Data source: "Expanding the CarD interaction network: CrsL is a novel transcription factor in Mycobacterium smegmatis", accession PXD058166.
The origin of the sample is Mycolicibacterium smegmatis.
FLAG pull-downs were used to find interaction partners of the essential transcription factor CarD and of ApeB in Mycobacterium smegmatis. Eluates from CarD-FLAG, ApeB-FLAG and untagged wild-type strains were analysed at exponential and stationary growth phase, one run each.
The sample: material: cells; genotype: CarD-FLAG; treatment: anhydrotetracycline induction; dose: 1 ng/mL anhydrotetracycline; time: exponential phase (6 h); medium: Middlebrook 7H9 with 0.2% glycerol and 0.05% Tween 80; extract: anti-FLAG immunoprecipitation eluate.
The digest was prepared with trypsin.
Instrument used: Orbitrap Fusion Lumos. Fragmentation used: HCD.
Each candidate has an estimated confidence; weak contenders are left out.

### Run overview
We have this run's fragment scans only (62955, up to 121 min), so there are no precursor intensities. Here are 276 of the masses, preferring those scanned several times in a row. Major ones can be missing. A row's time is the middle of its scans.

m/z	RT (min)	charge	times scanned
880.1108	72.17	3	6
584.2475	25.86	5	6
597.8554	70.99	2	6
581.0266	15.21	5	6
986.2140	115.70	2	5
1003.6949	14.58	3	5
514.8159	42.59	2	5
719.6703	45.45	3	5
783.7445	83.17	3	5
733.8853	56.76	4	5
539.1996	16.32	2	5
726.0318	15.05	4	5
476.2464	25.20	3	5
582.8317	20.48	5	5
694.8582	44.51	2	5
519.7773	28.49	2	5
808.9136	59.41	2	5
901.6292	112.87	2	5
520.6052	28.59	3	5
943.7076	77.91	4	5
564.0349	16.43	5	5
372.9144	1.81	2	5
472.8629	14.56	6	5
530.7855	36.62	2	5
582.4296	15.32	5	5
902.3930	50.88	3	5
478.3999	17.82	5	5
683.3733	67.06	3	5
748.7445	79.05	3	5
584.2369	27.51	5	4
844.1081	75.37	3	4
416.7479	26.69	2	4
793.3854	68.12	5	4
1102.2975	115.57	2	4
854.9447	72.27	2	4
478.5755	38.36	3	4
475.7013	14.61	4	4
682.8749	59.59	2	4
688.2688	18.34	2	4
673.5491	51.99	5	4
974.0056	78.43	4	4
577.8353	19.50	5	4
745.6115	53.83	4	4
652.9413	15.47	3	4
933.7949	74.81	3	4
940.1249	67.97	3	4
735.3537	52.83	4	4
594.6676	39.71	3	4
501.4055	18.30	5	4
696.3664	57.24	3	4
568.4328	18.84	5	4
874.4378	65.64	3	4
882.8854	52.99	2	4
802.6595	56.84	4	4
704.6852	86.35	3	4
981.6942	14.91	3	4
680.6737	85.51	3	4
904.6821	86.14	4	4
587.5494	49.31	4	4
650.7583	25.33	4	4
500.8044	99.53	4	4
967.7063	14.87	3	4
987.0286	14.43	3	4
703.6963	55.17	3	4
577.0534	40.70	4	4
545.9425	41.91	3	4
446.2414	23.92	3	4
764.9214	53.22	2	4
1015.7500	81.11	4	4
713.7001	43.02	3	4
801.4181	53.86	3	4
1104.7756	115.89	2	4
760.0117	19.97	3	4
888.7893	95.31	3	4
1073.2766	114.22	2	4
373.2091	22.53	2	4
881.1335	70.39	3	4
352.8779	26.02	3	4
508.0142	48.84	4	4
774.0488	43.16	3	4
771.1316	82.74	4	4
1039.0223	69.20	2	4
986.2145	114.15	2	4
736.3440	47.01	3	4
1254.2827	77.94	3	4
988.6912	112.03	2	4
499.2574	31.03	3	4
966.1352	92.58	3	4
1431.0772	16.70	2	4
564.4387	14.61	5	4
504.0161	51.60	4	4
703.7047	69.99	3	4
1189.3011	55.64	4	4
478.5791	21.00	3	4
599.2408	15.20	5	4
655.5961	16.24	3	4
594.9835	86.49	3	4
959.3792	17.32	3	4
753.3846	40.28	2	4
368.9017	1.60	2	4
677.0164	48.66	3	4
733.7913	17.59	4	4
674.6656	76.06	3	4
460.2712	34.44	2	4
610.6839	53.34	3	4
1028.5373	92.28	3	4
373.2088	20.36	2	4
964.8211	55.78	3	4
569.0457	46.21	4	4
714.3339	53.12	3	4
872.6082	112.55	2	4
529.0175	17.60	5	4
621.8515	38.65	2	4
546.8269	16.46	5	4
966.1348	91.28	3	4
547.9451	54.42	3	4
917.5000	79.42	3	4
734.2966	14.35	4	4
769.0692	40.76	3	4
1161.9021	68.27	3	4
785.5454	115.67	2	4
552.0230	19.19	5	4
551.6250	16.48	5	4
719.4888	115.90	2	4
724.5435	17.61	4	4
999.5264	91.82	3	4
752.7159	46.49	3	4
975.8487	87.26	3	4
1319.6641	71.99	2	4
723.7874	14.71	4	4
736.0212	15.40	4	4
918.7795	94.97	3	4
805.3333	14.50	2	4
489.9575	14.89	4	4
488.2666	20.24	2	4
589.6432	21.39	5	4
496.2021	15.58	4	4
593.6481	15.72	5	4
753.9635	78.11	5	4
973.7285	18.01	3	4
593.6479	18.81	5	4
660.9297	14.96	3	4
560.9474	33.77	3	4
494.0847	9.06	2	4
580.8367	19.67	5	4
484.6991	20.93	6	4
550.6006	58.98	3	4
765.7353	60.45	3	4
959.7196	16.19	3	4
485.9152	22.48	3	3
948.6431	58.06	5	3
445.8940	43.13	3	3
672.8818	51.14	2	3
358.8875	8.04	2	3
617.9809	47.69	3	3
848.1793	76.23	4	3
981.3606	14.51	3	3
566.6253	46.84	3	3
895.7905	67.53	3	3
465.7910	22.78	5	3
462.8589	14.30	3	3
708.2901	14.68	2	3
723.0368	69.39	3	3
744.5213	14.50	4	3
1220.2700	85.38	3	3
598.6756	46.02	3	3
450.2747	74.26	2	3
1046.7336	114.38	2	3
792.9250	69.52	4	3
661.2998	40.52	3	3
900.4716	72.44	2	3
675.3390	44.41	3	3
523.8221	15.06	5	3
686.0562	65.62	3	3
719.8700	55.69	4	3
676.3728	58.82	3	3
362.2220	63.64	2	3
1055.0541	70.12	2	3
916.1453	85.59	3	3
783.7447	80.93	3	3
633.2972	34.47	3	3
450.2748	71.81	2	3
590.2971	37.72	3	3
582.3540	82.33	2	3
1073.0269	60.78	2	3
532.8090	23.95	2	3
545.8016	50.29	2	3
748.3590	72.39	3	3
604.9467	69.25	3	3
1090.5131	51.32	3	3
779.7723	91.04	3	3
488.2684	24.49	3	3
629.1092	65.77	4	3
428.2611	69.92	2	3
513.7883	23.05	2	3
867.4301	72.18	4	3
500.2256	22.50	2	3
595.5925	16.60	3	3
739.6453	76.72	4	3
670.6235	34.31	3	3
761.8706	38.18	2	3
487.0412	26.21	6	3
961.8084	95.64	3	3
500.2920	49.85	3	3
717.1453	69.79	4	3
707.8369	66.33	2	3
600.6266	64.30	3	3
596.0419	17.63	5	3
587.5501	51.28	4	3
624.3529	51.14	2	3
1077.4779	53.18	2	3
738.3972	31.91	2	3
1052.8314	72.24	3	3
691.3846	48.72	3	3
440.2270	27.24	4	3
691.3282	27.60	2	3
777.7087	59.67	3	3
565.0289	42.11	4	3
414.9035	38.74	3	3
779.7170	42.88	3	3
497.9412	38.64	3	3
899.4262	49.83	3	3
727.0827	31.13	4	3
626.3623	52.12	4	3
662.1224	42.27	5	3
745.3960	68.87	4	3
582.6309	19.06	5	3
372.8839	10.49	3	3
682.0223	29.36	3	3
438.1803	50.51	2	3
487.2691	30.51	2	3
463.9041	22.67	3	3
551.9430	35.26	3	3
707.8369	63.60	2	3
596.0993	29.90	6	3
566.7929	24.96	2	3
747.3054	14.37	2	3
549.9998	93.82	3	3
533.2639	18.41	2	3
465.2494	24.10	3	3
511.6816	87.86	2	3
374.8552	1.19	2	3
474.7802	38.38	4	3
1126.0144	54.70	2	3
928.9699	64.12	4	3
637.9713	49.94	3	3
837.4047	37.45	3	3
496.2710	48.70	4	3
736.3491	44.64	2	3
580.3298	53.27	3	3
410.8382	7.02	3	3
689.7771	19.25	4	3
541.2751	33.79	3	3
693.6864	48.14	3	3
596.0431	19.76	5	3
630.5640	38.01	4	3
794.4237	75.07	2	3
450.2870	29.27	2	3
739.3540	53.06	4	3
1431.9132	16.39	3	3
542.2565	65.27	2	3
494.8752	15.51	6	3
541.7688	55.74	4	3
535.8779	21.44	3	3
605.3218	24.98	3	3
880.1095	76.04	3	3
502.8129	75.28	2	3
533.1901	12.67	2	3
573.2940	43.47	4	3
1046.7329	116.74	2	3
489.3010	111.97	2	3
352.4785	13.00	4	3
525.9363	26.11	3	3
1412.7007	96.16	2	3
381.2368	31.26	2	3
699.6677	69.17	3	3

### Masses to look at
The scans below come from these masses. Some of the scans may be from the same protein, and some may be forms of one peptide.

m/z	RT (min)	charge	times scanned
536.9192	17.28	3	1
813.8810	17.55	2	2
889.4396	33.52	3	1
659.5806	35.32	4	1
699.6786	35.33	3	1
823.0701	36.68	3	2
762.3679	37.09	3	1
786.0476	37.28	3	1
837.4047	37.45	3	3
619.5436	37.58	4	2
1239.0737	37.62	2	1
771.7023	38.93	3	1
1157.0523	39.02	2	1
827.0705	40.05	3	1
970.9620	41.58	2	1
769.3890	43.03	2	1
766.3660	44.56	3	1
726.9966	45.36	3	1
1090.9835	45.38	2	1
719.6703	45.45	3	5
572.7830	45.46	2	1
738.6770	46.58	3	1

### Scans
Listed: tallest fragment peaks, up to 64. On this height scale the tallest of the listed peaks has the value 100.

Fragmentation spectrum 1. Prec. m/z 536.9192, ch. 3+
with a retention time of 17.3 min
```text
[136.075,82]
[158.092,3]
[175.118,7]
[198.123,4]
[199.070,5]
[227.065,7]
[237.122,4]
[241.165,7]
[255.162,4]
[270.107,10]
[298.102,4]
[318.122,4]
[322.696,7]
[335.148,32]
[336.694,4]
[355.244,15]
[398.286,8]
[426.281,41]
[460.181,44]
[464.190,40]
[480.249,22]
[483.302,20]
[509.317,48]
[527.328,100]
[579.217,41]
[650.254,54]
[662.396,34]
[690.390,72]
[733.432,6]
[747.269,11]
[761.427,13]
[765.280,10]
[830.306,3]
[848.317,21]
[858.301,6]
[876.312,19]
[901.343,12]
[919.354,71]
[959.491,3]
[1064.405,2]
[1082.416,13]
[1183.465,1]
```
Assignment: RVVATYAT[Dehydrated]DADEC[Carbamidomethyl]R - 0.75 / RVVATYATD[Dehydrated]ADEC[Carbamidomethyl]R - 0.15
The peaks do not settle the modification site.
Source protein: Uncharacterized protein (MSMEI_5730, I7GFU6)
Peaks accounted for, assuming the first:
* 136.075 = Y immonium
* 158.092 = y1-NH3
* 175.118 = y1
* 199.070 = int. T[Dehydrated]D
* 255.162 = b5-H2O 2+
* 270.107 = int. AT[Dehydrated]D
* 318.122 = y2-NH3
* 335.148 = y2
* 336.694 = b6-H2O 2+
* 355.244 = b3
* 398.286 = a4
* 426.281 = b4
* 460.181 = y8 2+
* 464.190 = y3
* 480.249 = b9 2+
* 509.317 = b5-H2O
* 527.328 = b5
* 579.217 = y4
* 650.254 = y5
* 662.396 = a6
* 690.390 = b6
* 733.432 = a7
* 747.269 = y6-H2O
* 761.427 = b7
* 765.280 = y6
* 830.306 = y7-H2O
* 848.317 = y7
* 901.343 = y8-H2O
* 919.354 = y8
* 959.491 = b9
* 1064.405 = y9-H2O
* 1082.416 = y9
* 1183.465 = y10

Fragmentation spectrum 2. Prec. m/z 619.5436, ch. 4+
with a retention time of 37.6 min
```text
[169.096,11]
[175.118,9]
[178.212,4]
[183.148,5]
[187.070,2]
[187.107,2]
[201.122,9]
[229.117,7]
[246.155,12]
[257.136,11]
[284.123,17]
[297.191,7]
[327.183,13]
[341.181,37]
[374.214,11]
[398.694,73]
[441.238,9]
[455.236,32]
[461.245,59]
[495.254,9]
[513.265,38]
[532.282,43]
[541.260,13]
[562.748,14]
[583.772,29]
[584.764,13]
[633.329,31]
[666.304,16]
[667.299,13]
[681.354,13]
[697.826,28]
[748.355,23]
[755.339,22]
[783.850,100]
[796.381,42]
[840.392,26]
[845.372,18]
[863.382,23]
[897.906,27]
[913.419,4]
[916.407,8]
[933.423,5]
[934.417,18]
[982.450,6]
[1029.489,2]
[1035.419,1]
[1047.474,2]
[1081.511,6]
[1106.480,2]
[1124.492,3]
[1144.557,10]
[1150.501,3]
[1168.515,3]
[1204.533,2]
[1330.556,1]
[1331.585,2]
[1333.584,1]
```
Assignment: PAKTDPADLGDVEPLADDTASQAR plus a sodium ion in place of a proton (+21.982 Da), site not determined - 0.90
Source protein: Uncharacterized protein (MSMEI_5730, I7GFU6)
Peaks accounted for:
* 169.096 = b2
* 175.118 = y1
* 187.070 = int. AD
* 201.122 = int. DL-CO
* 229.117 = int. DL
* 246.155 = y2
* 257.136 = b5 2+
* 284.123 = int. DPA
* 297.191 = b3
* 341.181 = b7 2+
* 374.214 = y3
* 398.694 = b8 2+
* 455.236 = b9 2+
* 461.245 = y4
* 495.254 = b5-H2O
* 513.265 = b5
* 532.282 = y5
* 541.260 = b11 2+
* 633.329 = y6
* 666.304 = b13 2+
* 681.354 = b7
* 697.826 = y13 2+
* 748.355 = y7
* 755.339 = y14 2+
* 783.850 = y15 2+
* 796.381 = b8
* 840.392 = y16 2+
* 845.372 = y8-H2O
* 863.382 = y8
* 897.906 = y17 2+
* 916.407 = y9-H2O
* 933.423 = y18 2+
* 934.417 = y9
* 1029.489 = y10-H2O
* 1081.511 = b11
* 1144.557 = y11

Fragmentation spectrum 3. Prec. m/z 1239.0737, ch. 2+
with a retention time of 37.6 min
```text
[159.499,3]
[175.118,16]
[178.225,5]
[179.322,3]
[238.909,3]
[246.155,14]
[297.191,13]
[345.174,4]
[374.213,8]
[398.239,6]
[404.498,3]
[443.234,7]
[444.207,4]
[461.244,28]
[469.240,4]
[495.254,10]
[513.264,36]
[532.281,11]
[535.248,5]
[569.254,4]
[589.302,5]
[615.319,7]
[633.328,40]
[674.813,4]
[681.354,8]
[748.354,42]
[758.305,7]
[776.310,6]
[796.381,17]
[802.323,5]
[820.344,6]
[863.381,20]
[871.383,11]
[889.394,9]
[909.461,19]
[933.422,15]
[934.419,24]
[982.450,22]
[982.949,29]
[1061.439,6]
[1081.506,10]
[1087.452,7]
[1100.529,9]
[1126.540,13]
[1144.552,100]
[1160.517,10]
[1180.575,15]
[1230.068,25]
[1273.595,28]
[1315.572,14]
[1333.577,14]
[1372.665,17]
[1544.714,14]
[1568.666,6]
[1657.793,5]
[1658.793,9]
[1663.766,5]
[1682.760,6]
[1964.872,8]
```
Against scan 2, the neutral mass is about 1.99 Da heavier. The peaks in common include scan 2's y3, y4, y5, y6, y7, y8, y9 and y11.
Assignment: PAKTDPADLGDVEPLADDTASQAR, carrying an aluminium ion in place of three protons (+23.958 Da) at an undetermined site - 0.90
Source protein: Uncharacterized protein (MSMEI_5730, I7GFU6)
Peaks accounted for:
* 175.118 = y1
* 246.155 = y2
* 297.191 = b3
* 345.174 = int. KTD
* 374.213 = y3
* 398.239 = b4
* 443.234 = y4-H2O
* 461.244 = y4
* 495.254 = b5-H2O
* 513.264 = b5
* 532.281 = y5
* 615.319 = y6-H2O
* 633.328 = y6
* 681.354 = b7
* 748.354 = y7
* 802.323 = b8-H2O
* 820.344 = b8
* 863.381 = y8
* 933.422 = b9
* 934.419 = y9
* 1087.452 = b11-H2O
* 1126.540 = y11-H2O
* 1144.552 = y11
* 1230.068 = parent-H2O 2+
* 1273.595 = y12
* 1315.572 = b13-H2O
* 1333.577 = b13
* 1372.665 = y13
* 1544.714 = y15
* 1657.793 = y16
* 1658.793 = y16 13C
* 1964.872 = y19

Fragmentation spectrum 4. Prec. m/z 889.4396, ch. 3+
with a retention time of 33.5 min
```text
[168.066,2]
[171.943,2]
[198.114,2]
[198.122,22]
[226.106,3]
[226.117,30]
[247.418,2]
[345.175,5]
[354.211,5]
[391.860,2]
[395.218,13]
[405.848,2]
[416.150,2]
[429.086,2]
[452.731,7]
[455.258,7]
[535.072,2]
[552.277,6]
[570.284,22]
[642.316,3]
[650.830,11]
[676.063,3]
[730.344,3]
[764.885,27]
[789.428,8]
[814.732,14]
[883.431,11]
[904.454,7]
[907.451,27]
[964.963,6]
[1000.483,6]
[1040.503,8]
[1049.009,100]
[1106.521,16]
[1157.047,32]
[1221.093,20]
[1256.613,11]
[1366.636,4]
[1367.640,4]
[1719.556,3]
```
Assignment: [Carbamidomethyl]-PAKTDPADLGDVEPLADDTASQARR - 0.90
Source protein: Uncharacterized protein (MSMEI_5730, I7GFU6)
Peaks accounted for:
* 198.122 = a2
* 226.117 = b2
* 345.175 = int. KTD
* 354.211 = b3
* 395.218 = y7 2+
* 452.731 = y8 2+
* 455.258 = b4
* 552.277 = b5-H2O
* 570.284 = b5
* 642.316 = y12-NH3 2+
* 650.830 = y12 2+
* 764.885 = y14 2+
* 789.428 = y7
* 883.431 = parent-H2O 3+
* 904.454 = y8
* 907.451 = y17 2+
* 964.963 = y18 2+
* 1000.483 = y19 2+
* 1040.503 = y20-NH3 2+
* 1049.009 = y20 2+
* 1106.521 = y21 2+
* 1157.047 = y22 2+
* 1221.093 = y23 2+
* 1256.613 = y24 2+
* 1366.636 = b13
* 1367.640 = b13 13C

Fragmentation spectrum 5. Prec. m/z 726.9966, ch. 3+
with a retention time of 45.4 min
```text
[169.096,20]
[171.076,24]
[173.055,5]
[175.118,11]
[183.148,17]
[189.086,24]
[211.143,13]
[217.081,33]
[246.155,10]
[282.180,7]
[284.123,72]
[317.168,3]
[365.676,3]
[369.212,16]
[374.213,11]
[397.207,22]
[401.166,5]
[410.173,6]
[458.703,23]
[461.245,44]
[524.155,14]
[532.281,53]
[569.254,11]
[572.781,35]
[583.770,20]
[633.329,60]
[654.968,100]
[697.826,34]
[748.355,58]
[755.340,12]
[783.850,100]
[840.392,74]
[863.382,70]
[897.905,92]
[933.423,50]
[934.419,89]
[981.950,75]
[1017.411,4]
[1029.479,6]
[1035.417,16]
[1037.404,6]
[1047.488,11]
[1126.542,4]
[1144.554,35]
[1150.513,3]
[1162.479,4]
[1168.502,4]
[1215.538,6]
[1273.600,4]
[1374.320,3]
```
Relative to scan 2, the neutral mass is about 296.18 Da lighter. Shared peaks include scan 2's y9, y11, y13 2+, y14 2+, y15 2+, y16 2+, y17 2+ and y18 2+. Moved by the same mass: that scan's b5 to 217.081 (b2 here).
Assignment: TDPADLGDVEPLADDTASQAR plus a sodium ion in place of a proton (+21.982 Da), site not determined - 0.90
Source protein: Uncharacterized protein (MSMEI_5730, I7GFU6)
Peaks accounted for:
* 169.096 = int. PA
* 173.055 = int. GD
* 175.118 = y1
* 183.148 = int. PL-CO
* 189.086 = a2
* 211.143 = int. PL
* 217.081 = b2
* 246.155 = y2
* 282.180 = int. PLA
* 284.123 = int. DPA
* 317.168 = y6 2+
* 365.676 = y7-H2O 2+
* 374.213 = y3
* 397.207 = int. PADL
* 401.166 = int. DLGD
* 458.703 = y9-H2O 2+
* 461.245 = y4
* 532.281 = y5
* 569.254 = int. PADLGD
* 572.781 = y11 2+
* 633.329 = y6
* 654.968 = y19 3+
* 697.826 = y13 2+
* 748.355 = y7
* 755.340 = y14 2+
* 783.850 = y15 2+
* 840.392 = y16 2+
* 863.382 = y8
* 897.905 = y17 2+
* 933.423 = y18 2+
* 934.419 = y9
* 981.950 = y19 2+
* 1017.411 = b10-H2O
* 1035.417 = b10
* 1126.542 = y11-H2O
* 1144.554 = y11

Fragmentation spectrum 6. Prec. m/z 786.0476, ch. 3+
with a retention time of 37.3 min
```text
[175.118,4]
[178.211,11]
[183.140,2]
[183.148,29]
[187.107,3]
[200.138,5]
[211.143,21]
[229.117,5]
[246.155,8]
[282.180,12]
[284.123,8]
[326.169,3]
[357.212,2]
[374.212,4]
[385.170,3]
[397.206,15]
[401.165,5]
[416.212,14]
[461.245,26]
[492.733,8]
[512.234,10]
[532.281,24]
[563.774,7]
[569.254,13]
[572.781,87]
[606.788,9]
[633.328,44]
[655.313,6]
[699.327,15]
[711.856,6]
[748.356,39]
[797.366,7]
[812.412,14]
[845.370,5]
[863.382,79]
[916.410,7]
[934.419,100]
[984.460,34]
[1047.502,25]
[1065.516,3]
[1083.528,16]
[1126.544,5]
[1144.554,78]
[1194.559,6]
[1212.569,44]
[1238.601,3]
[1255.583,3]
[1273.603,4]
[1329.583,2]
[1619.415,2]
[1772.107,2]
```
Relative to scan 2, this peptide measures about 119.02 Da lighter. The peaks in common include scan 2's y3, y4, y5, y6, y7, y8, y9 and y11. Moved by the same mass, divided by the ion's charge: scan 2's b13 2+ to 606.788 (b12 2+ here).
Assignment: AKTDPADLGDVEPLADDTASQAR - 0.99
Source protein: Uncharacterized protein (MSMEI_5730, I7GFU6)
Peaks accounted for:
* 175.118 = y1
* 183.148 = int. PL-CO
* 200.138 = b2
* 211.143 = int. PL
* 229.117 = int. DL
* 246.155 = y2
* 282.180 = int. PLA
* 284.123 = int. DPA
* 326.169 = int. VEP
* 374.212 = y3
* 385.170 = int. TDPA
* 397.206 = int. PADL
* 401.165 = int. DLGD
* 416.212 = b4
* 461.245 = y4
* 492.733 = b10 2+
* 512.234 = int. PLADD
* 532.281 = y5
* 563.774 = y11-H2O 2+
* 569.254 = int. PADLGD
* 572.781 = y11 2+
* 606.788 = b12 2+
* 633.328 = y6
* 655.313 = b13 2+
* 699.327 = b7
* 711.856 = b14 2+
* 748.356 = y7
* 812.412 = b8
* 845.370 = y8-H2O
* 863.382 = y8
* 916.410 = y9-H2O
* 934.419 = y9
* 984.460 = b10
* 1047.502 = y10
* 1065.516 = b11-H2O
* 1083.528 = b11
* 1126.544 = y11-H2O
* 1144.554 = y11
* 1194.559 = b12-H2O
* 1212.569 = b12
* 1255.583 = y12-H2O
* 1273.603 = y12

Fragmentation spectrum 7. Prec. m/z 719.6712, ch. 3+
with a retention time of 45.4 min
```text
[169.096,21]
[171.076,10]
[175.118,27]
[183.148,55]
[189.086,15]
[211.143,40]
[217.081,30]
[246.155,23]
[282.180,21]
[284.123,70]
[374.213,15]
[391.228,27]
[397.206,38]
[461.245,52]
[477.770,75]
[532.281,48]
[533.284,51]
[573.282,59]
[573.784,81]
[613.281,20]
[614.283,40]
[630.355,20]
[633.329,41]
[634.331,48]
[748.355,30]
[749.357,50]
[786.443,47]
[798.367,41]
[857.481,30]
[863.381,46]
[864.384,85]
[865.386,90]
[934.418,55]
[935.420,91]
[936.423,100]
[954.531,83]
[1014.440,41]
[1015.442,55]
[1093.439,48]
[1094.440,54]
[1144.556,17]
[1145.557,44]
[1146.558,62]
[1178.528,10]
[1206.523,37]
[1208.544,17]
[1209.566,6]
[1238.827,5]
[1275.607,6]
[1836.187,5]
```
Compared with scan 5, the neutral mass is about 21.98 Da lighter. The peaks in common include that scan's y3, y4, y5, y6, y7, y8, y9 and y11.
Assignment: TDPADLGDVEPLADDTASQAR - 0.99
Source protein: Uncharacterized protein (MSMEI_5730, I7GFU6)
Peaks accounted for:
* 175.118 = y1
* 189.086 = a2
* 217.081 = b2
* 246.155 = y2
* 282.180 = int. PLA
* 284.123 = int. DPA
* 374.213 = y3
* 397.206 = int. PADL
* 461.245 = y4
* 532.281 = y5
* 613.281 = b6
* 633.329 = y6
* 748.355 = y7
* 863.381 = y8
* 934.418 = y9
* 1144.556 = y11

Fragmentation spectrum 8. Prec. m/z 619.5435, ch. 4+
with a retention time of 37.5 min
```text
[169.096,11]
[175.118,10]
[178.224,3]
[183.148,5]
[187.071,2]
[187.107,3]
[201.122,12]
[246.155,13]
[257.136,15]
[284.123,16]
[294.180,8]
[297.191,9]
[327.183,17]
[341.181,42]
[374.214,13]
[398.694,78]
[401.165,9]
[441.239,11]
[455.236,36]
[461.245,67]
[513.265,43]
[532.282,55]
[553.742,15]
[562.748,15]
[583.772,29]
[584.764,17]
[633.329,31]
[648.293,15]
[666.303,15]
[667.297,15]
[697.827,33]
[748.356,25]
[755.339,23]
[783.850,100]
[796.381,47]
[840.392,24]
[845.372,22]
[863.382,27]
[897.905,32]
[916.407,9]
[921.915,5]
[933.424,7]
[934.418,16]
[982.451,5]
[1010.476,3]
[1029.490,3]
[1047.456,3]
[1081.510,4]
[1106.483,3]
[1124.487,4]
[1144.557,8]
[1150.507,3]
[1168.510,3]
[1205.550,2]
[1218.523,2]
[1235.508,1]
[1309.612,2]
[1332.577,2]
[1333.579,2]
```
Same precursor as scan 2 and at about the same time. Shared peaks include that scan's y9, y11, y13 2+, y14 2+, y15 2+, y16 2+, y17 2+ and y18 2+.
Assignment: PAKTDPADLGDVEPLADDTASQAR and a sodium ion in place of a proton (+21.982 Da), position not fixed by the fragments - 0.90
Source protein: Uncharacterized protein (MSMEI_5730, I7GFU6)
Peaks accounted for:
* 169.096 = b2
* 175.118 = y1
* 187.071 = int. AD
* 246.155 = y2
* 257.136 = b5 2+
* 284.123 = int. DPA
* 297.191 = b3
* 341.181 = b7 2+
* 374.214 = y3
* 398.694 = b8 2+
* 401.165 = int. DLGD
* 455.236 = b9 2+
* 461.245 = y4
* 513.265 = b5
* 532.282 = y5
* 633.329 = y6
* 648.293 = y12 2+
* 666.303 = b13 2+
* 697.827 = y13 2+
* 748.356 = y7
* 755.339 = y14 2+
* 783.850 = y15 2+
* 796.381 = b8
* 840.392 = y16 2+
* 845.372 = y8-H2O
* 863.382 = y8
* 897.905 = y17 2+
* 916.407 = y9-H2O
* 921.915 = b18 2+
* 933.424 = y18 2+
* 934.418 = y9
* 1029.490 = y10-H2O
* 1081.510 = b11
* 1144.557 = y11

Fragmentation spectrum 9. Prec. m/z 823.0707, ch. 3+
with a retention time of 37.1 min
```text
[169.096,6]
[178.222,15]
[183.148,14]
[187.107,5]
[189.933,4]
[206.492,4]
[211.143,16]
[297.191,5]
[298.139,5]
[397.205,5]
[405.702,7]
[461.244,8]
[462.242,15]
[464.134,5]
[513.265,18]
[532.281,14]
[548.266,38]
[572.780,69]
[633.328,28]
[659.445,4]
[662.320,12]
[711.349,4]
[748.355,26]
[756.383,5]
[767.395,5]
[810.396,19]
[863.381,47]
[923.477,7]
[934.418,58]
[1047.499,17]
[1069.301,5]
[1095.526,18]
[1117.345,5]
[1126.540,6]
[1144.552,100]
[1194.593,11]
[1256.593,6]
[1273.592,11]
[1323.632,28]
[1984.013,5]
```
Assignment: no peptide assigned

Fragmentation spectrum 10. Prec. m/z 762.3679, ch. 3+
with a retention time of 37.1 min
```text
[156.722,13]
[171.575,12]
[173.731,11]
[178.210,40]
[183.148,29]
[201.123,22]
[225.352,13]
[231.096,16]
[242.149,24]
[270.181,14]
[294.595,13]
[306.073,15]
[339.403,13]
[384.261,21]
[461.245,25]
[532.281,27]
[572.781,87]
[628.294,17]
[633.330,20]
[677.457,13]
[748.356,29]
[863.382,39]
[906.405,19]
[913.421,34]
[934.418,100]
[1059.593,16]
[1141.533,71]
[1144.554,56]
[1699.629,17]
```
Compared with scan 6, this peptide measures about 71.04 Da lighter. Shared peaks include scan 6's y4, y5, y6, y7, y8, y9, y11 and y11 2+. Shifted by that mass: scan 6's b7 to 628.294 (b6 here), b10 to 913.421 (b9 here), b12 to 1141.533 (b11 here).
Assignment: KTDPADLGDVEPLADDTASQAR - 0.90
Source protein: Uncharacterized protein (MSMEI_5730, I7GFU6)
Peaks accounted for:
* 461.245 = y4
* 532.281 = y5
* 572.781 = y11 2+
* 628.294 = b6
* 633.330 = y6
* 748.356 = y7
* 863.382 = y8
* 913.421 = b9
* 934.418 = y9
* 1141.533 = b11
* 1144.554 = y11

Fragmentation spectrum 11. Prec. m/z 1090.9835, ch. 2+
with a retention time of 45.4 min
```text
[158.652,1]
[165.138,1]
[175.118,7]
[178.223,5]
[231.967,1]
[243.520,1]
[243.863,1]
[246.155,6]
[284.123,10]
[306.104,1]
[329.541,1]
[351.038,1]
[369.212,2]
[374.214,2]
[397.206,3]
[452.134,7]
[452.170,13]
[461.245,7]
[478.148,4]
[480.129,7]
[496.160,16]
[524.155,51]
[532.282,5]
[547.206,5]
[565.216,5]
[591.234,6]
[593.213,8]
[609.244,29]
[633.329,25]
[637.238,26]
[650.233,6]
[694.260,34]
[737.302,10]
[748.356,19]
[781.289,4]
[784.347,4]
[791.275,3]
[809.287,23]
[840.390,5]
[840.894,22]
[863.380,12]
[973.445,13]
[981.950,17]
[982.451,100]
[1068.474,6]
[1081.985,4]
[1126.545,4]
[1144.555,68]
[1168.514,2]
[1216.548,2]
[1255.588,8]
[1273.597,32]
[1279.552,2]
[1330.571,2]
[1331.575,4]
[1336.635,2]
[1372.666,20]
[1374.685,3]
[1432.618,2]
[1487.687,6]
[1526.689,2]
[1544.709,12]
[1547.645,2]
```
Against scan 7, this peptide measures about 23.96 Da heavier. Recurring here: scan 7's y2, y3, y4, y5, y6, y7, y8 and y11. Shifted by that mass: that scan's b6 to 637.238.
Assignment: TDPADLGDVEPLADDTASQAR + an aluminium ion in place of three protons (+23.958 Da) (site open) - 0.90
Source protein: Uncharacterized protein (MSMEI_5730, I7GFU6)
Peaks accounted for:
* 175.118 = y1
* 246.155 = y2
* 284.123 = int. PAD
* 374.214 = y3
* 397.206 = int. PADL
* 461.245 = y4
* 496.160 = a5
* 524.155 = b5
* 532.282 = y5
* 609.244 = a6
* 633.329 = y6
* 637.238 = b6
* 694.260 = b7
* 748.356 = y7
* 781.289 = a8
* 791.275 = b8-H2O
* 809.287 = b8
* 863.380 = y8
* 1126.545 = y11-H2O
* 1144.555 = y11
* 1255.588 = y12-H2O
* 1273.597 = y12
* 1372.666 = y13
* 1487.687 = y14
* 1526.689 = y15-H2O
* 1544.709 = y15

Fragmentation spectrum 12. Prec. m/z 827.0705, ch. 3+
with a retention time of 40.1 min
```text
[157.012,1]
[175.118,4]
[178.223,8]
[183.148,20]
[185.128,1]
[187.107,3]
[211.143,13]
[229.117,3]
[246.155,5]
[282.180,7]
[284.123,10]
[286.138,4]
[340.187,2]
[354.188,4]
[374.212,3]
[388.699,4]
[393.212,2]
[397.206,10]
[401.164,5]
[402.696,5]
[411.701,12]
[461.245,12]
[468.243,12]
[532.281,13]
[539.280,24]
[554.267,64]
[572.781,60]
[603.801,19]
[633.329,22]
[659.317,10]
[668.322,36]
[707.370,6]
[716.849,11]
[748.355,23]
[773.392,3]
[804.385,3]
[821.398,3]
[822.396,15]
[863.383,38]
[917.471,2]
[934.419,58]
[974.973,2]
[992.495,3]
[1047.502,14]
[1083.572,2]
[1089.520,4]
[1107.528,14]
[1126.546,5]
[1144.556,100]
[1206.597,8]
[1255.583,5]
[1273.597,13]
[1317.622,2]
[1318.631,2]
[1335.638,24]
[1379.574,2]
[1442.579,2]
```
Against scan 3, the neutral mass is about 2.06 Da heavier. The peaks in common include that scan's y4, y5, y6, y7, y8, y9, y11 and y12. Shifted by that mass: scan 3's b8 to 822.396, b13 to 1335.638.
Assignment: [Delta:H(2)C(2)]-PAKTDPADLGDVEPLADDTASQAR - 0.65
Source protein: Uncharacterized protein (MSMEI_5730, I7GFU6), if the peptide is right
Peaks accounted for:
* 175.118 = y1
* 183.148 = int. PL-CO
* 185.128 = int. LA
* 211.143 = int. PL
* 229.117 = int. DL
* 246.155 = y2
* 282.180 = int. PLA
* 284.123 = int. DPA
* 286.138 = int. DLG
* 340.187 = int. EPL
* 354.188 = b7 2+
* 374.212 = y3
* 397.206 = int. PADL
* 401.164 = int. DLGD
* 402.696 = b8-H2O 2+
* 411.701 = b8 2+
* 461.245 = y4
* 468.243 = b9 2+
* 532.281 = y5
* 539.280 = b5
* 554.267 = b11 2+
* 572.781 = y11 2+
* 603.801 = b12 2+
* 633.329 = y6
* 659.317 = b13-H2O 2+
* 668.322 = b13 2+
* 707.370 = b7
* 716.849 = b14 2+
* 748.355 = y7
* 773.392 = b15 2+
* 804.385 = b8-H2O
* 821.398 = parent-NH3 3+
* 822.396 = b8
* 863.383 = y8
* 917.471 = b9-H2O
* 934.419 = y9
* 992.495 = b10
* 1047.502 = y10
* 1089.520 = b11-H2O
* 1107.528 = b11
* 1126.546 = y11-H2O
* 1144.556 = y11
* 1206.597 = b12
* 1255.583 = y12-H2O
* 1273.597 = y12
* 1317.622 = b13-H2O
* 1318.631 = b13-H2O 13C
* 1335.638 = b13

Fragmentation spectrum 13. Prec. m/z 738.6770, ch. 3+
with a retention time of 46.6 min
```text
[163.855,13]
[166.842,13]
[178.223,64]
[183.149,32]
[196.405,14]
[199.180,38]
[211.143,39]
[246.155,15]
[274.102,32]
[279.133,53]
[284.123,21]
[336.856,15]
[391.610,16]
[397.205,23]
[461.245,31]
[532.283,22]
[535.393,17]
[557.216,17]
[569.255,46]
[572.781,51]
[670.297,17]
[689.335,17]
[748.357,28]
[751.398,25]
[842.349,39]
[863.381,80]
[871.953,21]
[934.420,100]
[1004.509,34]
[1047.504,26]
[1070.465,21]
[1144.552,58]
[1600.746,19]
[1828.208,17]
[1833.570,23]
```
Against scan 7, the neutral mass is about 57.02 Da heavier. Shared peaks include scan 7's y2, y4, y5, y7, y8, y9 and y11. Moved by the same mass: scan 7's b2 to 274.102, b6 to 670.297.
Assignment: [Carbamidomethyl]-TDPADLGDVEPLADDTASQAR - 0.70
Source protein: Uncharacterized protein (MSMEI_5730, I7GFU6), if the peptide is right
Peaks accounted for:
* 183.149 = int. PL-CO
* 211.143 = int. PL
* 246.155 = y2
* 274.102 = b2
* 284.123 = int. DPA
* 397.205 = int. PADL
* 461.245 = y4
* 532.283 = y5
* 557.216 = b5
* 569.255 = int. PADLGD
* 572.781 = y11 2+
* 670.297 = b6
* 748.357 = y7
* 842.349 = b8
* 863.381 = y8
* 934.420 = y9
* 1047.504 = y10
* 1070.465 = b10
* 1144.552 = y11

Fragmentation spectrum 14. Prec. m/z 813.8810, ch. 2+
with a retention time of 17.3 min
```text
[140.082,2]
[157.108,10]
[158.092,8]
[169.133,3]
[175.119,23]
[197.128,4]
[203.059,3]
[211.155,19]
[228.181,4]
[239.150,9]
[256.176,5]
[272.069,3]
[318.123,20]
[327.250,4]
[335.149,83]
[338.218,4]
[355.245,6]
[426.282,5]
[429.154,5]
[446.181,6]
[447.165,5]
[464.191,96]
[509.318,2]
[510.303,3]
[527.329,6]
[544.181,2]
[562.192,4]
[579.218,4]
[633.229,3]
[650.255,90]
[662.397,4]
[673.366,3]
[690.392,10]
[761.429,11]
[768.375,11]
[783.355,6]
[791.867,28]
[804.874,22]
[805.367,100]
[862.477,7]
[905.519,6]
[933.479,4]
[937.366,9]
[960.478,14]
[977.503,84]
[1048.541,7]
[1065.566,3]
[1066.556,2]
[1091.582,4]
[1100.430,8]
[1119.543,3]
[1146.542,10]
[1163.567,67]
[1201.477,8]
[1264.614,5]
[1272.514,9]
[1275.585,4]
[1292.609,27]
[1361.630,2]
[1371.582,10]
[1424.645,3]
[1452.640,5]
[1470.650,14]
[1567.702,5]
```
Assignment: RVVATYATDADEC[Carbamidomethyl]R - 0.99
Source protein: Uncharacterized protein (MSMEI_5730, I7GFU6)
Peaks accounted for:
* 157.108 = y1-H2O
* 158.092 = y1-NH3
* 175.119 = y1
* 228.181 = a2
* 239.150 = b2-NH3
* 256.176 = b2
* 318.123 = y2-NH3
* 327.250 = a3
* 335.149 = y2
* 338.218 = b3-NH3
* 355.245 = b3
* 426.282 = b4
* 446.181 = y3-H2O
* 447.165 = y3-NH3
* 464.191 = y3
* 509.318 = b5-H2O
* 510.303 = b5-NH3
* 527.329 = b5
* 562.192 = y4-NH3
* 579.218 = y4
* 633.229 = y5-NH3
* 650.255 = y5
* 662.397 = a6
* 673.366 = b6-NH3
* 690.392 = b6
* 761.429 = b7
* 804.874 = parent-H2O 2+
* 805.367 = parent-NH3 2+
* 862.477 = b8
* 937.366 = y8
* 960.478 = b9-NH3
* 977.503 = b9
* 1048.541 = b10
* 1100.430 = y9
* 1146.542 = b11-NH3
* 1163.567 = b11
* 1201.477 = y10
* 1264.614 = a12
* 1272.514 = y11
* 1275.585 = b12-NH3
* 1292.609 = b12
* 1371.582 = y12
* 1424.645 = a13
* 1452.640 = b13
* 1470.650 = y13

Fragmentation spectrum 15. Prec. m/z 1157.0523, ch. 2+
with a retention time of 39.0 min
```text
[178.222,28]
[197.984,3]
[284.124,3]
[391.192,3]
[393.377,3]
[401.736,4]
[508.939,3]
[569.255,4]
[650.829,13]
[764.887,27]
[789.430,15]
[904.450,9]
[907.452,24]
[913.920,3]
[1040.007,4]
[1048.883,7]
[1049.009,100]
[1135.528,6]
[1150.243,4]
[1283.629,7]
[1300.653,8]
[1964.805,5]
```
Compared with scan 7, the neutral mass is about 156.10 Da heavier. Shifted by that mass: scan 7's y6 to 789.430 (y7 here), y7 to 904.450 (y8 here), y11 to 1300.653 (y12 here).
Assignment: TDPADLGDVEPLADDTASQARR - 0.90
Source protein: Uncharacterized protein (MSMEI_5730, I7GFU6)
Peaks accounted for:
* 284.124 = int. DPA
* 569.255 = int. PADLGD
* 650.829 = y12 2+
* 764.887 = y14 2+
* 789.430 = y7
* 904.450 = y8
* 907.452 = y17 2+
* 1040.007 = y20-H2O 2+
* 1049.009 = y20 2+
* 1283.629 = y12-NH3
* 1300.653 = y12

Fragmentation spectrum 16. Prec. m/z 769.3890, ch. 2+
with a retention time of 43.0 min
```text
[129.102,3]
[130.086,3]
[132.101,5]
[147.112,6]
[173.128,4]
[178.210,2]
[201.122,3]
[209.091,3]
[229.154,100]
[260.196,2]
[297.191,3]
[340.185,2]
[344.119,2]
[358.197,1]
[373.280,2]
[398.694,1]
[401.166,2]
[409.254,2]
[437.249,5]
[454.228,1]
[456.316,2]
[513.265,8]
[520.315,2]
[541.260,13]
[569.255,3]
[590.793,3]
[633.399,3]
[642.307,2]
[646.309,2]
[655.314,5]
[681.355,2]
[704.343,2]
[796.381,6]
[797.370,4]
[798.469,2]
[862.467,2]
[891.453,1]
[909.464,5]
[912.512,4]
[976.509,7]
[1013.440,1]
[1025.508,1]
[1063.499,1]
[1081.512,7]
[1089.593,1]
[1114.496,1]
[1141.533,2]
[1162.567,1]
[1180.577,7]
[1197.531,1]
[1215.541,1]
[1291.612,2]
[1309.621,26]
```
Relative to scan 8, the neutral mass is about 937.38 Da lighter. Shared peaks include scan 8's b3, b5, b8, b8 2+ and b11.
Assignment: PAKTDPADLGDVEPL - 0.99
Source protein: Uncharacterized protein (MSMEI_5730, I7GFU6)
Peaks accounted for:
* 132.101 = y1
* 229.154 = y2
* 297.191 = b3
* 340.185 = y3-H2O
* 358.197 = y3
* 398.694 = b8 2+
* 401.166 = int. DLGD
* 454.228 = int. PADLG
* 513.265 = b5
* 541.260 = b11 2+
* 569.255 = int. PADLGD
* 590.793 = b12 2+
* 646.309 = b13-H2O 2+
* 655.314 = b13 2+
* 681.355 = b7
* 796.381 = b8
* 891.453 = b9-H2O
* 909.464 = b9
* 1025.508 = y10
* 1063.499 = b11-H2O
* 1081.512 = b11
* 1162.567 = b12-H2O
* 1180.577 = b12
* 1291.612 = b13-H2O
* 1309.621 = b13

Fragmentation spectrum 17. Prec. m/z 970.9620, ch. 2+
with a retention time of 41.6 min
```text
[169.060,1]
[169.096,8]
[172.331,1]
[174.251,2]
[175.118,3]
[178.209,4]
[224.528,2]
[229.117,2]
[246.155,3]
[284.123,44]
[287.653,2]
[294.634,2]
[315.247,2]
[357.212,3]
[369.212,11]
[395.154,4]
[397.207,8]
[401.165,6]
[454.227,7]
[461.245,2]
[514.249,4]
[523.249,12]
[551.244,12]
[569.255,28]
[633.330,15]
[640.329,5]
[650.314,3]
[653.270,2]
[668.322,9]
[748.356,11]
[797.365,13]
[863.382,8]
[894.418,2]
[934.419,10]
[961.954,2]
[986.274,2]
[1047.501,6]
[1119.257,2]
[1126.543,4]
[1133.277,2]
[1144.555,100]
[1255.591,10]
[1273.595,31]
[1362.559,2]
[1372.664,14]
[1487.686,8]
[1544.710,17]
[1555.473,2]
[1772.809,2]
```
Relative to scan 7, the neutral mass is about 216.08 Da lighter. Shared peaks include that scan's y1, y2, y4, y6, y7, y8, y9 and y11. Shifted by that mass: that scan's b6 to 397.207 (b4 here).
Assignment: PADLGDVEPLADDTASQAR - 0.99
Source protein: Uncharacterized protein (MSMEI_5730, I7GFU6)
Peaks accounted for:
* 169.096 = b2
* 175.118 = y1
* 229.117 = int. DL
* 246.155 = y2
* 284.123 = b3
* 369.212 = a4
* 397.207 = b4
* 401.165 = int. DLGD
* 454.227 = b5
* 461.245 = y4
* 551.244 = b6-H2O
* 569.255 = b6
* 633.330 = y6
* 640.329 = a7
* 650.314 = b7-H2O
* 668.322 = b7
* 748.356 = y7
* 797.365 = b8
* 863.382 = y8
* 894.418 = b9
* 934.419 = y9
* 961.954 = parent-H2O 2+
* 1047.501 = y10
* 1126.543 = y11-H2O
* 1144.555 = y11
* 1255.591 = y12-H2O
* 1273.595 = y12
* 1372.664 = y13
* 1487.686 = y14
* 1544.710 = y15
* 1772.809 = y17

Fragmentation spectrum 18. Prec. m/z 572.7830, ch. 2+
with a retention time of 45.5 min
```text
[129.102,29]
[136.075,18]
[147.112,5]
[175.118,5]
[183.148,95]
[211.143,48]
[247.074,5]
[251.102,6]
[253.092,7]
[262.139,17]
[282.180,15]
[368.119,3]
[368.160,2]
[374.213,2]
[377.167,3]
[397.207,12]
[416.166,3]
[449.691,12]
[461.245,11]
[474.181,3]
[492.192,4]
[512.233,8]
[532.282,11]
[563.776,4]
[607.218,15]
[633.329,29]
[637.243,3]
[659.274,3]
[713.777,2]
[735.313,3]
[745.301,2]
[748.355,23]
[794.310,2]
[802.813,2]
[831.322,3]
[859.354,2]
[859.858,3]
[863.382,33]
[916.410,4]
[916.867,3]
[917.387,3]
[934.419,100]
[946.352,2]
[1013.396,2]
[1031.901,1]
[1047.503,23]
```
Compared with scan 17, the neutral mass is about 796.36 Da lighter. Shared peaks include that scan's y1, y4, y6, y7, y8, y9 and y10.
Assignment: PLADDTASQAR - 0.99
Source protein: Uncharacterized protein (MSMEI_5730, I7GFU6)
Peaks accounted for:
* 175.118 = y1
* 183.148 = a2
* 211.143 = b2
* 282.180 = b3
* 374.213 = y3
* 397.207 = b4
* 461.245 = y4
* 512.233 = b5
* 532.282 = y5
* 563.776 = parent-H2O 2+
* 633.329 = y6
* 748.355 = y7
* 863.382 = y8
* 916.410 = y9-H2O
* 917.387 = y9-NH3
* 934.419 = y9
* 1047.503 = y10

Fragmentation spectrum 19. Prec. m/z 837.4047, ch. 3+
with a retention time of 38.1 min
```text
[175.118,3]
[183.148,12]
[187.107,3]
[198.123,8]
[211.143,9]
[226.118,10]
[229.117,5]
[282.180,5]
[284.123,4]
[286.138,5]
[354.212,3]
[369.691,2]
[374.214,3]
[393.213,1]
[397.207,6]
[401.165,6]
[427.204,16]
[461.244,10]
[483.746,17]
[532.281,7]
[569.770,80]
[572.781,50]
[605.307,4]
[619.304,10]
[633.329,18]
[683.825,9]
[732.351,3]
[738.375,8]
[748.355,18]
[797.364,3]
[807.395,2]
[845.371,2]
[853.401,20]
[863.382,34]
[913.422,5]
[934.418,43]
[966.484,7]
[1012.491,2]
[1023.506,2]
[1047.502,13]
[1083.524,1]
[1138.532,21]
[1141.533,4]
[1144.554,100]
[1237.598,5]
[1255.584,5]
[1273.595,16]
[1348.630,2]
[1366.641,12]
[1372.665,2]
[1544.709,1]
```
Against scan 3, this peptide measures about 33.06 Da heavier. Recurring here: scan 3's y6, y7, y8, y9, y11, y12, y13 and y15. Moved by the same mass: scan 3's b8 to 853.401, b9 to 966.484, b13 to 1366.641.
Assignment: [Carbamidomethyl]-PAKTDPADLGDVEPLADDTASQAR - 0.60
Source protein: Uncharacterized protein (MSMEI_5730, I7GFU6), if the peptide is right
Peaks accounted for:
* 175.118 = y1
* 183.148 = int. PL-CO
* 198.123 = a2
* 211.143 = int. PL
* 226.118 = b2
* 229.117 = int. DL
* 282.180 = int. PLA
* 284.123 = int. DPA
* 286.138 = int. DLG
* 354.212 = b3
* 369.691 = b7 2+
* 374.214 = y3
* 397.207 = int. PADL
* 401.165 = int. DLGD
* 427.204 = b8 2+
* 461.244 = y4
* 483.746 = b9 2+
* 532.281 = y5
* 569.770 = b11 2+
* 572.781 = y11 2+
* 619.304 = b12 2+
* 633.329 = y6
* 683.825 = b13 2+
* 732.351 = b14 2+
* 738.375 = b7
* 748.355 = y7
* 845.371 = y8-H2O
* 853.401 = b8
* 863.382 = y8
* 913.422 = y18-H2O 2+
* 934.418 = y9
* 966.484 = b9
* 1023.506 = b10
* 1047.502 = y10
* 1138.532 = b11
* 1144.554 = y11
* 1237.598 = b12
* 1255.584 = y12-H2O
* 1273.595 = y12
* 1348.630 = b13-H2O
* 1366.641 = b13
* 1372.665 = y13
* 1544.709 = y15

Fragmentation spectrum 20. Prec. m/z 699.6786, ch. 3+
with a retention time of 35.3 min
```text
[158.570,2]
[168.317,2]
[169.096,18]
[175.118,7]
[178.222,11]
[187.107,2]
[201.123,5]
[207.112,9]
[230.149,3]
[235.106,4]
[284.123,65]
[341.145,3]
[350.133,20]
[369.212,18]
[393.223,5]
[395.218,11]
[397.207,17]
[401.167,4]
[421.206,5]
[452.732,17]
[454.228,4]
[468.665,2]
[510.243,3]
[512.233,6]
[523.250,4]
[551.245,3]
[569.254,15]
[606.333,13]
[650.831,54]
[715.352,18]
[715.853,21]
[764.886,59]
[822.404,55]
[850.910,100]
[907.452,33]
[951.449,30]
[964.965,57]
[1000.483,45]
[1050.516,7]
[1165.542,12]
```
Against scan 17, the neutral mass is about 156.10 Da heavier. Shared peaks include that scan's b2, b3, b4, b5, b6 and y1.
Assignment: PADLGDVEPLADDTASQARR - 0.99
Source protein: Uncharacterized protein (MSMEI_5730, I7GFU6)
Peaks accounted for:
* 169.096 = b2
* 175.118 = y1
* 284.123 = b3
* 369.212 = a4
* 395.218 = y7 2+
* 397.207 = b4
* 401.167 = int. DLGD
* 452.732 = y8 2+
* 454.228 = b5
* 510.243 = y9 2+
* 512.233 = int. PLADD
* 551.245 = b6-H2O
* 569.254 = b6
* 650.831 = y12 2+
* 715.352 = y13 2+
* 715.853 = y13 2+ 13C
* 764.886 = y14 2+
* 822.404 = y15 2+
* 850.910 = y16 2+
* 907.452 = y17 2+
* 964.965 = y18 2+
* 1000.483 = y19 2+

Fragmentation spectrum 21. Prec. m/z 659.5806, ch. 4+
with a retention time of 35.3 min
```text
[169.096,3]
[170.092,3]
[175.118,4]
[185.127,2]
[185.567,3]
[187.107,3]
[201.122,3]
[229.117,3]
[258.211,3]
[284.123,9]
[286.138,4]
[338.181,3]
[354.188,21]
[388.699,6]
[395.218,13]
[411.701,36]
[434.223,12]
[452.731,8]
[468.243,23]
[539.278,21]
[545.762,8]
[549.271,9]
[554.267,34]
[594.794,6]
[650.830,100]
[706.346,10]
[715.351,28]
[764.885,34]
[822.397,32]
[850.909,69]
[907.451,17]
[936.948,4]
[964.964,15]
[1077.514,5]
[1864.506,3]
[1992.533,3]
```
Assignment: no confident match

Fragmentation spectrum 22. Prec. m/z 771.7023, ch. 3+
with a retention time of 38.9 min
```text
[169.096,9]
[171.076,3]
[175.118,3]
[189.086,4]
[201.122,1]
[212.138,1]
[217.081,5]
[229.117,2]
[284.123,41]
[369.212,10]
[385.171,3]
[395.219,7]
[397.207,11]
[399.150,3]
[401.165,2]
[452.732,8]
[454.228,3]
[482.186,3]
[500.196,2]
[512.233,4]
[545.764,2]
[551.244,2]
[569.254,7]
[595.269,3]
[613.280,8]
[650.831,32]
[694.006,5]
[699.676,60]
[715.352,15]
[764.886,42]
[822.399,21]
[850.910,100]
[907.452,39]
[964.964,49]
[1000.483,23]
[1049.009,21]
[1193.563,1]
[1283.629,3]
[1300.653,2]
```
Same neutral mass as scan 15, in a different charge state and at about the same time. Recurring here: that scan's y12, y12 2+, y14 2+, y17 2+ and y20 2+.
Assignment: TDPADLGDVEPLADDTASQARR - 0.99
Source protein: Uncharacterized protein (MSMEI_5730, I7GFU6)
Peaks accounted for:
* 169.096 = int. PA
* 175.118 = y1
* 189.086 = a2
* 201.122 = int. DL-CO
* 217.081 = b2
* 229.117 = int. DL
* 284.123 = int. DPA
* 385.171 = b4
* 395.219 = y7 2+
* 397.207 = int. PADL
* 399.150 = int. DPAD
* 401.165 = int. DLGD
* 452.732 = y8 2+
* 454.228 = int. PADLG
* 482.186 = b5-H2O
* 500.196 = b5
* 512.233 = int. PLADD
* 545.764 = y10 2+
* 569.254 = int. PADLGD
* 595.269 = b6-H2O
* 613.280 = b6
* 650.831 = y12 2+
* 699.676 = y20 3+
* 715.352 = y13 2+
* 764.886 = y14 2+
* 822.399 = y15 2+
* 850.910 = y16 2+
* 907.452 = y17 2+
* 964.964 = y18 2+
* 1000.483 = y19 2+
* 1049.009 = y20 2+
* 1283.629 = y12-NH3
* 1300.653 = y12

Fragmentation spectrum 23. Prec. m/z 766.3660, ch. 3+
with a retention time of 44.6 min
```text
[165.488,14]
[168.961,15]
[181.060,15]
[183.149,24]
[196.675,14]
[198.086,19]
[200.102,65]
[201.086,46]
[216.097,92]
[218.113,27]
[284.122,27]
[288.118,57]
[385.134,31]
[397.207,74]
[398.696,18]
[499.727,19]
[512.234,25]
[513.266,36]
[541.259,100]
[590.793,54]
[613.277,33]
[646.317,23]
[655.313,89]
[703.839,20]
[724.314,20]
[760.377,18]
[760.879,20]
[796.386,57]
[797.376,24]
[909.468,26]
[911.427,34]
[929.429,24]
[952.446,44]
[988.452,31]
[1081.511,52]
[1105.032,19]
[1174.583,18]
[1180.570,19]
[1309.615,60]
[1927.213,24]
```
Compared with scan 16, the neutral mass is about 759.31 Da heavier. Shared peaks include that scan's b8 2+, b9, b11, b11 2+, b12, b12 2+, b13 and b13 2+. Shifted by that mass: scan 16's y2 to 988.452 (y10 here).
Assignment: PAKTDPADLGDVEPLADDTASQA - 0.90
Source protein: Uncharacterized protein (MSMEI_5730, I7GFU6)
Peaks accounted for:
* 198.086 = int. SQ-H2O
* 200.102 = y2-H2O
* 201.086 = y2-NH3
* 216.097 = int. SQ
* 218.113 = y2
* 284.122 = int. DPA
* 288.118 = y3-NH3
* 397.207 = int. PADL
* 398.696 = b8 2+
* 512.234 = int. PLADD
* 513.266 = b5
* 541.259 = b11 2+
* 590.793 = b12 2+
* 613.277 = int. PLADDT
* 646.317 = b13-H2O 2+
* 655.313 = b13 2+
* 703.839 = b14 2+
* 760.377 = b15 2+
* 760.879 = b15 2+ 13C
* 796.386 = b8
* 909.468 = b9
* 952.446 = b19-H2O 2+
* 988.452 = y10
* 1081.511 = b11
* 1180.570 = b12
* 1309.615 = b13

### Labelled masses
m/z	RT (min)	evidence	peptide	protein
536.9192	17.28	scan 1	RVVATYAT[Dehydrated]DADEC[Carbamidomethyl]R (site uncertain)	Uncharacterized protein (I7GFU6)
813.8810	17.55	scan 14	RVVATYATDADEC[Carbamidomethyl]R	Uncharacterized protein (I7GFU6)
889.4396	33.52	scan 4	[Carbamidomethyl]-PAKTDPADLGDVEPLADDTASQARR	Uncharacterized protein (I7GFU6)
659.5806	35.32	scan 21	unknown	-
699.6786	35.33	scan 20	PADLGDVEPLADDTASQARR	Uncharacterized protein (I7GFU6)
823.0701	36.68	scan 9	unknown	-
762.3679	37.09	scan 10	KTDPADLGDVEPLADDTASQAR	Uncharacterized protein (I7GFU6)
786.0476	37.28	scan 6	AKTDPADLGDVEPLADDTASQAR	Uncharacterized protein (I7GFU6)
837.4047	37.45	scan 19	[Carbamidomethyl]-PAKTDPADLGDVEPLADDTASQAR (uncertain)	Uncharacterized protein (I7GFU6), if the peptide is right
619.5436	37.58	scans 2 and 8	PAKTDPADLGDVEPLADDTASQAR with a sodium ion in place of a proton (+21.982 Da) (unlocalised)	Uncharacterized protein (I7GFU6)
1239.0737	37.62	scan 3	PAKTDPADLGDVEPLADDTASQAR + an aluminium ion in place of three protons (+23.958 Da) (site open)	Uncharacterized protein (I7GFU6)
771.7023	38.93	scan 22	TDPADLGDVEPLADDTASQARR	Uncharacterized protein (I7GFU6)
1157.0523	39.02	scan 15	TDPADLGDVEPLADDTASQARR	Uncharacterized protein (I7GFU6)
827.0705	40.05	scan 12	[Delta:H(2)C(2)]-PAKTDPADLGDVEPLADDTASQAR (uncertain)	Uncharacterized protein (I7GFU6), if the peptide is right
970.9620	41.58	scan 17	PADLGDVEPLADDTASQAR	Uncharacterized protein (I7GFU6)
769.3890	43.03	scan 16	PAKTDPADLGDVEPL	Uncharacterized protein (I7GFU6)
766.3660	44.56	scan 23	PAKTDPADLGDVEPLADDTASQA	Uncharacterized protein (I7GFU6)
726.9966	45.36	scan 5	TDPADLGDVEPLADDTASQAR + a sodium ion in place of a proton (+21.982 Da) (site open)	Uncharacterized protein (I7GFU6)
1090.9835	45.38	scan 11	TDPADLGDVEPLADDTASQAR with an aluminium ion in place of three protons (+23.958 Da); the site is not settled	Uncharacterized protein (I7GFU6)
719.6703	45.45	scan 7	TDPADLGDVEPLADDTASQAR	Uncharacterized protein (I7GFU6)
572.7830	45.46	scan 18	PLADDTASQAR	Uncharacterized protein (I7GFU6)
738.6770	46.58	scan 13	[Carbamidomethyl]-TDPADLGDVEPLADDTASQAR (uncertain)	Uncharacterized protein (I7GFU6), if the peptide is right

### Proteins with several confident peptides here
- Scans 1, 2, 3, 4, 5, 6, 7, 8, 10, 11, 14, 15, 16, 17, 18, 20, 22 and 23: 12 peptides of Uncharacterized protein (MSMEI_5730, I7GFU6). These scans cover residues 2-39 of its 54 residues. Scans 12, 13 and 19 may belong here too.